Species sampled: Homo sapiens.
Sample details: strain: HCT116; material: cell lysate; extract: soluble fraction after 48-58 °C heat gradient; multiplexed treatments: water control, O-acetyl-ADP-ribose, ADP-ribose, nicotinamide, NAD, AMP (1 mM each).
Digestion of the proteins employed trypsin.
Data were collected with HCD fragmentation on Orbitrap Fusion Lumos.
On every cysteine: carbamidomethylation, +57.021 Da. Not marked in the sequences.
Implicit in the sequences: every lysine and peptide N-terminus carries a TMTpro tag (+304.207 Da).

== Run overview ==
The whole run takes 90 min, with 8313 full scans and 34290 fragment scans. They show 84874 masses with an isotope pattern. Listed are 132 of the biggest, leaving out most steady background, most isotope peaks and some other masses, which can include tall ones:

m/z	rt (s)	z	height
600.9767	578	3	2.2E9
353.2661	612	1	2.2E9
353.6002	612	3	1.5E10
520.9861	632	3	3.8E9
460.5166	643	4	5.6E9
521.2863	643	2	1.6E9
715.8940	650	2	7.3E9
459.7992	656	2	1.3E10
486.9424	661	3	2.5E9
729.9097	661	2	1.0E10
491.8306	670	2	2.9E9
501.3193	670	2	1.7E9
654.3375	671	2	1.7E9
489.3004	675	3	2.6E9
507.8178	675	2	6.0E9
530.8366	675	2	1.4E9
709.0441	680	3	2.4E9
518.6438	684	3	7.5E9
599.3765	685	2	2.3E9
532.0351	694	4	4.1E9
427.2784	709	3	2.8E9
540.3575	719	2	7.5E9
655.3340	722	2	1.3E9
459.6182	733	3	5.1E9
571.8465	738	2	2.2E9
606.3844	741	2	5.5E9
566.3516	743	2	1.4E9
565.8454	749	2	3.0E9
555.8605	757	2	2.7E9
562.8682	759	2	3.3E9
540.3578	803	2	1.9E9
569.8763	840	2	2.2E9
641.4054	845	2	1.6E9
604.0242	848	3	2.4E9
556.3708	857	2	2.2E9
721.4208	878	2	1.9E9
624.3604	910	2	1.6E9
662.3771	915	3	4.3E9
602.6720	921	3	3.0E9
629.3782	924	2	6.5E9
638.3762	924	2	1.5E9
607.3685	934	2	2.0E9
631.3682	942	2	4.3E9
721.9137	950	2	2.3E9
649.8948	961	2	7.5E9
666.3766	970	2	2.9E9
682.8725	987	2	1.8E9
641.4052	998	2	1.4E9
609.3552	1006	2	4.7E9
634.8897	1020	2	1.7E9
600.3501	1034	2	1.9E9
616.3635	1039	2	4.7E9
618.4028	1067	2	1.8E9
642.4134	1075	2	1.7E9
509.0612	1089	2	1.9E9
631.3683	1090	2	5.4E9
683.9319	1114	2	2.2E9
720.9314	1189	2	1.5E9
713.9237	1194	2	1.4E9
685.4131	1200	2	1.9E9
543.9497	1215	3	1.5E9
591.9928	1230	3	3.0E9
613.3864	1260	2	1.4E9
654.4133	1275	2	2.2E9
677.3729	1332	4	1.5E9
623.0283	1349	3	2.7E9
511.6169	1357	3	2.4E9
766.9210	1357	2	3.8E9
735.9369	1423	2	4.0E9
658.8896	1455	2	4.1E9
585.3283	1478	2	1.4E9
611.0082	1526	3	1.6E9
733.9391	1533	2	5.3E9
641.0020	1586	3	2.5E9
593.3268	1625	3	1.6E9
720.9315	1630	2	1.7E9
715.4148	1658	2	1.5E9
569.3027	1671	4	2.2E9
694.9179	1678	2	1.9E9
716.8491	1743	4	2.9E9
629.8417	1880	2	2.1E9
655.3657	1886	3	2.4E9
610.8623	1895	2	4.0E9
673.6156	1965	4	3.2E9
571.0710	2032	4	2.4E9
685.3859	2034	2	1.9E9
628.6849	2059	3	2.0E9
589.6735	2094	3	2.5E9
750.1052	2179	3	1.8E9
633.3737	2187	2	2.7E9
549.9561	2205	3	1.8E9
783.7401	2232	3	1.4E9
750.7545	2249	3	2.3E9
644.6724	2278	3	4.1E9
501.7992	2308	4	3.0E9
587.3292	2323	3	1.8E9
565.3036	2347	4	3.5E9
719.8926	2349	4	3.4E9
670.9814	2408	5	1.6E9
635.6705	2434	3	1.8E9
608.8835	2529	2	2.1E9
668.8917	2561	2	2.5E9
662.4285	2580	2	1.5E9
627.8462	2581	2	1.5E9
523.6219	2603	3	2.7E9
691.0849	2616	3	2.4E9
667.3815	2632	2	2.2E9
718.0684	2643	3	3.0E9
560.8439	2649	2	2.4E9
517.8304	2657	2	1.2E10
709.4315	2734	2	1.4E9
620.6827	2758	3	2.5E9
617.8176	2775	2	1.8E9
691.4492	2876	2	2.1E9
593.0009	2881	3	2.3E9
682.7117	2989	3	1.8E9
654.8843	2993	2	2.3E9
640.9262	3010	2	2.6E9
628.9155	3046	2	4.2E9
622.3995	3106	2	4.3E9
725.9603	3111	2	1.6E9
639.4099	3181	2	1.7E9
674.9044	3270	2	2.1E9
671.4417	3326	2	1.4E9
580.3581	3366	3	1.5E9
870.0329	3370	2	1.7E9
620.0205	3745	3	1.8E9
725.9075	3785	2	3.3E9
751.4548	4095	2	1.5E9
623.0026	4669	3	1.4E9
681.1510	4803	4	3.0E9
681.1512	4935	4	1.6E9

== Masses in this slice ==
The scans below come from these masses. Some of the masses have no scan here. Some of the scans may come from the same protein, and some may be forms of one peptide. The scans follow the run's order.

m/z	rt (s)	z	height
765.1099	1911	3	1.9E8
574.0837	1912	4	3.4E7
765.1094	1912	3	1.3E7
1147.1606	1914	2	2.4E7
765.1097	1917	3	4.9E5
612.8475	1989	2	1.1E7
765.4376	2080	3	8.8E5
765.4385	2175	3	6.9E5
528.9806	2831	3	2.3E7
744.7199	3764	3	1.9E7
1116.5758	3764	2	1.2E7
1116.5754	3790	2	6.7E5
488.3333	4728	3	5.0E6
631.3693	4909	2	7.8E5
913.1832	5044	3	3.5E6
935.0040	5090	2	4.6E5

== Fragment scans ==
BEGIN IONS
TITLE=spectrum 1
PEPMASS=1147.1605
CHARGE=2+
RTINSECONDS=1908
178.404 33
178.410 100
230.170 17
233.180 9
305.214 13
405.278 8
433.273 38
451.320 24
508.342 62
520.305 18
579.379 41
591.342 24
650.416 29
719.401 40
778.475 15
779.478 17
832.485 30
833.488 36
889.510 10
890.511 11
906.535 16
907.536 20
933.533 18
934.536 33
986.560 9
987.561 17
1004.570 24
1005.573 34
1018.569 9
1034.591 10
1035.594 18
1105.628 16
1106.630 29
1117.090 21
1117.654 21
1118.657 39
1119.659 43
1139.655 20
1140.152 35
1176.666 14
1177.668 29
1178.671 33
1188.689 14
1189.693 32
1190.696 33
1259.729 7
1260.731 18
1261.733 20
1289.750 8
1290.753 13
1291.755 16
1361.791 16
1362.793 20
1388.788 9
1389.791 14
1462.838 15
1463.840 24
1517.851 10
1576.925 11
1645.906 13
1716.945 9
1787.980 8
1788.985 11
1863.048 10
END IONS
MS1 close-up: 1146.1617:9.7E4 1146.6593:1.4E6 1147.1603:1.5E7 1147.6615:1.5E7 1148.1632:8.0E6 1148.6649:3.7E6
Putative peptide: QSAQLTALAAQQQAAGK, probability 0.99
Protein: Synapse-associated protein 1 (SYAP1, Q96A49)
Interpreted peaks:
451.320 → y1
508.342 → y2
579.379 → y3
650.416 → y4
778.475 → y5
906.535 → y6
1034.591 → y7
1105.628 → y8
1176.666 → y9
1289.750 → y10
433.273 → b1
520.305 → b2
591.342 → b3
719.401 → b4
832.485 → b5
933.533 → b6
1004.570 → b7
1117.654 → b8
1188.689 → b9
1259.729 → b10
889.510 → y6-NH3
986.560 → b7-H2O
405.278 → a1
305.214 → tag ion
890.511 → y6-NH3+i
1290.753 → y10+i
1291.755 → y10+2i

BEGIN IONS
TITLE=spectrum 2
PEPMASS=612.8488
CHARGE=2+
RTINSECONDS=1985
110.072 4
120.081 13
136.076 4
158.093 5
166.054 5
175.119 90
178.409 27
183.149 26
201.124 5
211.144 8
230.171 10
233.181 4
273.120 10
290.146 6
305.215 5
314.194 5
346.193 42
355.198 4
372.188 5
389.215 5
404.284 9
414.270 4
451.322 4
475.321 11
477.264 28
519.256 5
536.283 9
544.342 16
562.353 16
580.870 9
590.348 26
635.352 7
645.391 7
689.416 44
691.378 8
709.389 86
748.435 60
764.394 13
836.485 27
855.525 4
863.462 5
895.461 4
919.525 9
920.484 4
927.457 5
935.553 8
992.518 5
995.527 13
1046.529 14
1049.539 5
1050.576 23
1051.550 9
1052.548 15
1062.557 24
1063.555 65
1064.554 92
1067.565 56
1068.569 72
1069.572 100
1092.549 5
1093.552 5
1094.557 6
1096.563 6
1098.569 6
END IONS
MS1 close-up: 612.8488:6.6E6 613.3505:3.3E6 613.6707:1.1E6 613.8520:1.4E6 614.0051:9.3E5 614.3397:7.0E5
Putative peptide: GDIVFVDR, probability 0.99
Protein: Serine palmitoyltransferase 1 (SPTLC1, O15269)
Interpreted peaks:
175.119 → y1
290.146 → y2
389.215 → y3
536.283 → y4
635.352 → y5
748.435 → y6
863.462 → y7
477.264 → b2
590.348 → b3
689.416 → b4
836.485 → b5
935.553 → b6
1050.576 → b7
158.093 → y1-NH3
273.120 → y2-NH3
372.188 → y3-NH3
519.256 → y4-NH3
562.353 → a3
120.081 → imm F
305.215 → tag ion

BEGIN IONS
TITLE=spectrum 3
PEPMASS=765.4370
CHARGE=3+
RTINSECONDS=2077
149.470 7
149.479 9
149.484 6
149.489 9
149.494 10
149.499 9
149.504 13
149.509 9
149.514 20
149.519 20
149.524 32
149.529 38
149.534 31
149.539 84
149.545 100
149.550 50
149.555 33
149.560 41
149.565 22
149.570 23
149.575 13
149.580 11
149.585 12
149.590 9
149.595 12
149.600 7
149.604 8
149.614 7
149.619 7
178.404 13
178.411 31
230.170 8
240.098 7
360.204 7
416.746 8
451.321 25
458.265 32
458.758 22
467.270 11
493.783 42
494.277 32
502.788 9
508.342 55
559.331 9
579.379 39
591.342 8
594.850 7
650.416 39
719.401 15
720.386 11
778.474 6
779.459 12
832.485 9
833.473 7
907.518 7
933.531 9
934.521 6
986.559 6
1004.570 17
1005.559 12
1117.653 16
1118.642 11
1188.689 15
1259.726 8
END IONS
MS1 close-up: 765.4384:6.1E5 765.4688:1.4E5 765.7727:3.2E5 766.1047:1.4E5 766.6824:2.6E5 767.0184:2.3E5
Compared with scan 1, this peptide measures about 0.98 Da heavier. Recurring here: scan 1's b7, b8, b9, b10, y1, y2, y3 and y4. Moved by the same mass: scan 1's y5 to 779.459, y6 to 907.518.
Putative peptide: QSAQLTALAAQQQ(+0.98)AAGK, probability 0.65; QSAQLTALAAQQ(+0.98)QAAGK, probability 0.35
The peaks do not settle the modification site.
Protein: Synapse-associated protein 1 (SYAP1, Q96A49)
Interpreted peaks for the first candidate:
451.321 → y1
508.342 → y2
579.379 → y3
650.416 → y4
779.459 → y5
907.518 → y6
591.342 → b3
719.401 → b4
832.485 → b5
933.531 → b6
1004.570 → b7
1117.653 → b8
1188.689 → b9
1259.726 → b10
986.559 → b7-H2O

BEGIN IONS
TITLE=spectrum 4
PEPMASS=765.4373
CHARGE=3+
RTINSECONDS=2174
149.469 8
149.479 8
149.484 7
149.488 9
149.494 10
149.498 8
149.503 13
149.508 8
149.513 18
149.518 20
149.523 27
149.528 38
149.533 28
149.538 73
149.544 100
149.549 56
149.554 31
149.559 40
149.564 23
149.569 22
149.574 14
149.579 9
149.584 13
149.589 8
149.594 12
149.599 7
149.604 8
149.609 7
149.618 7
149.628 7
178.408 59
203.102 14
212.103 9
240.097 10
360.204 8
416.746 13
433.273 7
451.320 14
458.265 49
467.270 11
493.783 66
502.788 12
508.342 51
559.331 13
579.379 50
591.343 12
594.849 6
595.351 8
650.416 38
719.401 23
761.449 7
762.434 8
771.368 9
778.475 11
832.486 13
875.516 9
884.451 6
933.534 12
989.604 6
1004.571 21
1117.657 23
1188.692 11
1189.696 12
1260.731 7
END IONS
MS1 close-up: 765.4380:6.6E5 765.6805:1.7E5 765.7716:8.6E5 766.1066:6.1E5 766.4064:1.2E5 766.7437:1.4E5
Against scan 1, this peptide measures about 0.98 Da heavier. Recurring here: that scan's b7, b8, b9, y1, y2, y3, y4 and y5.
Putative peptide: QSAQLTALAAQ(+0.98)QQAAGK, probability 0.55; QSAQLTALAAQQ(+0.98)QAAGK, probability 0.40
The peaks do not settle the modification site.
Protein: Synapse-associated protein 1 (SYAP1, Q96A49)
Interpreted peaks for the first candidate:
451.320 → y1
508.342 → y2
579.379 → y3
650.416 → y4
778.475 → y5
433.273 → b1
591.343 → b3
719.401 → b4
832.486 → b5
933.534 → b6
1004.571 → b7
1117.657 → b8
1188.692 → b9
761.449 → y5-NH3
1189.696 → b9+i

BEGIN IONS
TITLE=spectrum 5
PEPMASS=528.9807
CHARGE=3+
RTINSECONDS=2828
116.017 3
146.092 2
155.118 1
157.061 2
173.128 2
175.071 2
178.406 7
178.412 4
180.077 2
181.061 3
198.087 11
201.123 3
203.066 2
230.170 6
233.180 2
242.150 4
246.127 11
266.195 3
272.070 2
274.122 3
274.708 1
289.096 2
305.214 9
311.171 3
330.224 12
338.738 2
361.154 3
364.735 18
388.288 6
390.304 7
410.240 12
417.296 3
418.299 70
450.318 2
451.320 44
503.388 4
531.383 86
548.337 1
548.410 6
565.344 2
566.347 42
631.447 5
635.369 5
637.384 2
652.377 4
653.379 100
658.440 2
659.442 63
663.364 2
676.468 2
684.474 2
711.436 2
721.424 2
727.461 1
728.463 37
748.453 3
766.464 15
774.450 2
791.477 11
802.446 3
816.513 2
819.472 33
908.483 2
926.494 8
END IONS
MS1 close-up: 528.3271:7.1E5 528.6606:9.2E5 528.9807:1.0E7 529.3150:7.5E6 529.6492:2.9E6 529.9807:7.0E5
Putative peptide: LIQCLSDK, probability 0.99
Protein: Transportin-1 (TNPO1, Q92973) (or a close relative)
Interpreted peaks:
451.320 → y1
566.347 → y2
653.379 → y3
766.464 → y4
926.494 → y5
418.299 → b1
531.383 → b2
659.442 → b3
819.472 → b4
548.337 → y2-H2O
635.369 → y3-H2O
748.453 → y4-H2O
908.483 → y5-H2O
802.446 → b4-NH3
390.304 → a1
503.388 → a2
631.447 → a3
791.477 → a4
173.128 → int LS-CO
175.071 → int SD-CO
201.123 → int LS
203.066 → int SD
242.150 → int IQ
246.127 → int CL-CO
274.122 → int CL
289.096 → int QC
361.154 → int CLS
305.214 → tag ion

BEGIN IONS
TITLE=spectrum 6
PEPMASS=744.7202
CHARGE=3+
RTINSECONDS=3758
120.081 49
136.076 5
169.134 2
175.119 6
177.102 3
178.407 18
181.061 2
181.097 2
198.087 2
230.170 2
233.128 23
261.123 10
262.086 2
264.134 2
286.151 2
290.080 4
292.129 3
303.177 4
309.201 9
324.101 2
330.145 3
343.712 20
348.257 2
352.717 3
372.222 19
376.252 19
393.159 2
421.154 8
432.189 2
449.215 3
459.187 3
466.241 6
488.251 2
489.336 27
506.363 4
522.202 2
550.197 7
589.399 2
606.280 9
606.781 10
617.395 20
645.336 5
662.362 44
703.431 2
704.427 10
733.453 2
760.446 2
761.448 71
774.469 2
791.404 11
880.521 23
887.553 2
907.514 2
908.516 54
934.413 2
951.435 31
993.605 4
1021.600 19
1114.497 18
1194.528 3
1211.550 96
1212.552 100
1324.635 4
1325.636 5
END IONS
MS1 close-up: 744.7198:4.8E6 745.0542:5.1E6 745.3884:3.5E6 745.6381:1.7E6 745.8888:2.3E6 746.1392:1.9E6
Putative peptide: ALQSGFLPYCEPVYQR, probability 0.99
Protein: Transportin-1 (TNPO1, Q92973) (or a close relative)
Interpreted peaks:
175.119 → y1
303.177 → y2
466.241 → y3
662.362 → y5
791.404 → y6
951.435 → y7
1114.497 → y8
1211.550 → y9
606.280 → y9(2+)
1324.635 → y10
376.252 → b1
489.336 → b2
617.395 → b3
704.427 → b4
761.448 → b5
908.516 → b6
1021.600 → b7
286.151 → y2-NH3
449.215 → y3-NH3
645.336 → y5-NH3
934.413 → y7-NH3
1194.528 → y9-NH3
348.257 → a1
589.399 → a3
733.453 → a5
880.521 → a6
993.605 → a7
233.128 → int PY-CO
261.123 → int PY
262.086 → int CE-CO
264.134 → int YQ-CO
290.080 → int CE
292.129 → int YQ
324.101 → int YC
421.154 → int PYC
488.251 → int PVYQ
550.197 → int PYCE
120.081 → imm F
136.076 → imm Y
606.781 → y9(2+)+i
1212.552 → y9+i
1325.636 → y10+i

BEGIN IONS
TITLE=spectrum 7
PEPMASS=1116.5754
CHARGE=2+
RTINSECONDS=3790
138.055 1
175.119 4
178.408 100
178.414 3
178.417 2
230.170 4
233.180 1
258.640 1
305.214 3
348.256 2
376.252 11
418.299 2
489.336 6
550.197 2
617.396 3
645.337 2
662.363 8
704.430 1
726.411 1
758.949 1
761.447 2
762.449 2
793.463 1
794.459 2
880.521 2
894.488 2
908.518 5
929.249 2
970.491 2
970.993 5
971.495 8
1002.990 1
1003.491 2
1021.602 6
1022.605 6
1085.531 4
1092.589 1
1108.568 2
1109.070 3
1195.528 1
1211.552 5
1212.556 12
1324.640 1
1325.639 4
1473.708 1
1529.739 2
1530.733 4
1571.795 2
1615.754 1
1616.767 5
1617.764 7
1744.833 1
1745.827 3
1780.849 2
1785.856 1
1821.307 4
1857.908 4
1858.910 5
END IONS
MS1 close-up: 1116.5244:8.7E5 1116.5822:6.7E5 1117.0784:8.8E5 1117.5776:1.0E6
Same neutral mass as scan 6, at another charge. Shared peaks include scan 6's b4, b5, b6, b7, y1, y5, y9 and y10.
Putative peptide: ALQSGFLPYCEPVYQR, probability 0.99
Protein: Transportin-1 (TNPO1, Q92973) (or a close relative)
Interpreted peaks:
175.119 → y1
662.363 → y5
1211.552 → y9
1324.640 → y10
1615.754 → y13
376.252 → b1
489.336 → b2
617.396 → b3
704.430 → b4
761.447 → b5
908.518 → b6
1021.602 → b7
645.337 → y5-NH3
348.256 → a1
880.521 → a6
550.197 → int PYCE
305.214 → tag ion
1022.605 → b7+i

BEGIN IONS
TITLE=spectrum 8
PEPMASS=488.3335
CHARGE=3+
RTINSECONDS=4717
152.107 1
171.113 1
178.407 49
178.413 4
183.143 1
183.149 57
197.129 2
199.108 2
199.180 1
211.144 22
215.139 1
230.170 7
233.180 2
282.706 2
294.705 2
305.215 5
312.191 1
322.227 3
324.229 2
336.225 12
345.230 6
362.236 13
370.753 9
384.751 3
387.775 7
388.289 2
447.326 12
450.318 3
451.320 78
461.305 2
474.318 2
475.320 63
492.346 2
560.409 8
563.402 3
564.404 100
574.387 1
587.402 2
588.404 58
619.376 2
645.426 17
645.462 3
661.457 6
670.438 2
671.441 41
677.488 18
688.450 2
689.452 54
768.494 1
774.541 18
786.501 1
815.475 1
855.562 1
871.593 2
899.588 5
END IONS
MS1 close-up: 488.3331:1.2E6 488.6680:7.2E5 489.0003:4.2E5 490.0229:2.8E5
Putative peptide: GLLTPIIK, probability 0.99
Protein: Pyruvate dehydrogenase protein X component, mitochondrial (PDHX, O00330)
Interpreted peaks:
451.320 → y1
564.404 → y2
282.706 → y2(2+)
677.488 → y3
774.541 → y4
387.775 → y4(2+)
362.236 → b1
475.320 → b2
588.404 → b3
689.452 → b4
786.501 → b5
899.588 → b6
671.441 → b4-H2O
768.494 → b5-H2O
447.326 → a2
560.409 → a3
661.457 → a4
871.593 → a6
171.113 → int TP-CO
183.149 → int PI-CO
197.129 → int LT-H2O
199.108 → int TP
211.144 → int PI
215.139 → int LT
312.191 → int LTP
324.229 → int PII
305.215 → tag ion

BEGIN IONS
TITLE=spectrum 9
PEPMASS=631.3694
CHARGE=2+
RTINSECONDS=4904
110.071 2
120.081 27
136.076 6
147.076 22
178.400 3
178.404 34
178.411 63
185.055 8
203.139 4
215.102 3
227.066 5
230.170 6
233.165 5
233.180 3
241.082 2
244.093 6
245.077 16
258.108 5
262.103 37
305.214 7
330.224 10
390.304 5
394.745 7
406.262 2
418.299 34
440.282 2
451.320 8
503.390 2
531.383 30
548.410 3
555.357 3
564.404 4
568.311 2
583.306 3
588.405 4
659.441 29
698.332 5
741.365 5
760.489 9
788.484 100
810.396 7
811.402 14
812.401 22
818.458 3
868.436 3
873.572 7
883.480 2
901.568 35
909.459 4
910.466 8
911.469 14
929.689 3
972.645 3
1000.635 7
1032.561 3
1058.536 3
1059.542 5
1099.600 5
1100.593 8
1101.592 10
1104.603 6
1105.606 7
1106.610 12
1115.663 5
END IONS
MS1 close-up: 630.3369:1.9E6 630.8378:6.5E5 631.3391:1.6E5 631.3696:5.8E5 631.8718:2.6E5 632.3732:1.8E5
Putative peptide: LLQEIVDQ, probability 0.99
Protein: Serine palmitoyltransferase 1 (SPTLC1, O15269)
Interpreted peaks:
147.076 → y1
262.103 → y2
418.299 → b1
531.383 → b2
659.441 → b3
788.484 → b4
901.568 → b5
1000.635 → b6
1115.663 → b7
244.093 → y2-H2O
245.077 → y2-NH3
390.304 → a1
503.390 → a2
760.489 → a4
873.572 → a5
972.645 → a6
215.102 → int VD
258.108 → int QE
305.214 → tag ion

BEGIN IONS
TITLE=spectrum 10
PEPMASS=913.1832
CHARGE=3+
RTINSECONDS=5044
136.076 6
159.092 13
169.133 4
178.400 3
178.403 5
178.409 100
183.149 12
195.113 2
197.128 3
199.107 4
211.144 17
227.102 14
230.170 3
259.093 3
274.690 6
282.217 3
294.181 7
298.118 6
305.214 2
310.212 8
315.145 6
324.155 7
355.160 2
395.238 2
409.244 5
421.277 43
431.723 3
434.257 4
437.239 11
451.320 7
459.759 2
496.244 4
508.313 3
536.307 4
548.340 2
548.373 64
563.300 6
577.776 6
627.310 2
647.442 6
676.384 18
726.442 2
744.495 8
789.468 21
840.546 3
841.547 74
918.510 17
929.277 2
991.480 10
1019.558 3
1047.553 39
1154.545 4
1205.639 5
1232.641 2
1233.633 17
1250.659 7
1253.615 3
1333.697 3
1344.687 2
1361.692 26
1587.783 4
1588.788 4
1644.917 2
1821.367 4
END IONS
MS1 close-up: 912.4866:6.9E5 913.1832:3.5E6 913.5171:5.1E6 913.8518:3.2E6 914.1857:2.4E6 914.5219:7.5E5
Putative peptide: EELIEEWQPEPLVPPVPK, probability 0.99
Protein: Serine palmitoyltransferase 1 (SPTLC1, O15269)
Interpreted peaks:
451.320 → y1
548.373 → y2
274.690 → y2(2+)
647.442 → y3
744.495 → y4
841.547 → y5
421.277 → y5(2+)
434.257 → b1
563.300 → b2
676.384 → b3
789.468 → b4
918.510 → b5
1047.553 → b6
1233.633 → b7
1361.692 → b8
1587.783 → b10
1019.558 → a6
1205.639 → a7
1333.697 → a8
169.133 → int VP-CO
183.149 → int PL-CO
195.113 → int PP
197.128 → int VP
199.107 → int PE-CO
211.144 → int PL
227.102 → int PE
259.093 → int EE
294.181 → int VPP
310.212 → int PLV
315.145 → int WQ
324.155 → int PEP
355.160 → int QPE
437.239 → int PEPL
536.307 → int PEPLV
159.092 → imm W
305.214 → tag ion
1588.788 → b10+i

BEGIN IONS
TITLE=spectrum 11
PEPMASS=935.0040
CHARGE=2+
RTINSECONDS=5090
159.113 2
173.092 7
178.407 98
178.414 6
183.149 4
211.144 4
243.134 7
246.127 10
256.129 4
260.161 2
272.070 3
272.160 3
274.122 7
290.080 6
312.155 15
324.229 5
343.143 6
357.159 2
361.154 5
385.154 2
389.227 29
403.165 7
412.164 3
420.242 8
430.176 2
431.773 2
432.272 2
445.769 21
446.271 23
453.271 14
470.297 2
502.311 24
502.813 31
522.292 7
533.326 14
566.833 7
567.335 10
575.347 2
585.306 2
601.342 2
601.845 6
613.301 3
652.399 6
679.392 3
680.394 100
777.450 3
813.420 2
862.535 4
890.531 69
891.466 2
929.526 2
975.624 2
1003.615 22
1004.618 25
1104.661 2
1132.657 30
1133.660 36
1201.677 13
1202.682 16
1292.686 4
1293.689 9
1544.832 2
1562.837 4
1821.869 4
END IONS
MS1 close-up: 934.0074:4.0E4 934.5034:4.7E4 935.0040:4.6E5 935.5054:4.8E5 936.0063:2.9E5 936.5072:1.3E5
Putative peptide: DLFPLLECLSSVAT, probability 0.99
Protein: Transportin-1 (TNPO1, Q92973) (or a close relative)
Interpreted peaks:
420.242 → b1
533.326 → b2
680.394 → b3
777.450 → b4
890.531 → b5
1003.615 → b6
1132.657 → b7
1292.686 → b8
173.092 → y2-H2O
272.160 → y3-H2O
652.399 → a3
862.535 → a5
975.624 → a6
1104.661 → a7
324.229 → int PLL
343.143 → int CLS-H2O
361.154 → int CLS
385.154 → int LEC-H2O
403.165 → int LEC
453.271 → int PLLE
613.301 → int PLLEC
1004.618 → b6+i
1133.660 → b7+i

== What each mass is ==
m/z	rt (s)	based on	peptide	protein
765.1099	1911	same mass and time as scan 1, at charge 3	QSAQLTALAAQQQAAGK	SYAP1
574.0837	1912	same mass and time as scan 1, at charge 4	QSAQLTALAAQQQAAGK	SYAP1
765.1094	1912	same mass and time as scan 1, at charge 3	QSAQLTALAAQQQAAGK	SYAP1
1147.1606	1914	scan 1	QSAQLTALAAQQQAAGK	SYAP1
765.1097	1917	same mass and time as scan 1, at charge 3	QSAQLTALAAQQQAAGK	SYAP1
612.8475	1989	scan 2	GDIVFVDR	SPTLC1
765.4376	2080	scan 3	QSAQLTALAAQQQ(+0.98)AAGK (site uncertain)	SYAP1
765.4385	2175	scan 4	QSAQLTALAAQ(+0.98)QQAAGK (site uncertain)	SYAP1
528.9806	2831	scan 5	LIQCLSDK	TNPO1 (or a close relative)
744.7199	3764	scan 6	ALQSGFLPYCEPVYQR	TNPO1 (or a close relative)
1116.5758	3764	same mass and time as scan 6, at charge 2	ALQSGFLPYCEPVYQR	TNPO1 (or a close relative)
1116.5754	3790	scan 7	ALQSGFLPYCEPVYQR	TNPO1 (or a close relative)
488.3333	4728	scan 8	GLLTPIIK	PDHX
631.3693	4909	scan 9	LLQEIVDQ	SPTLC1
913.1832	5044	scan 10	EELIEEWQPEPLVPPVPK	SPTLC1
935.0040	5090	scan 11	DLFPLLECLSSVAT	TNPO1 (or a close relative)

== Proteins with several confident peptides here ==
- Scans 2, 9 and 10: 3 peptides of Serine palmitoyltransferase 1 (SPTLC1, O15269). These scans cover residues 58-75, 182-189 and 411-418 of its 473 residues.
- Scans 5, 6, 7 and 11: 3 peptides of Transportin-1 (TNPO1, Q92973). These scans cover residues 451-458 and 590-619 of its 898 residues. Each could also come from a close relative.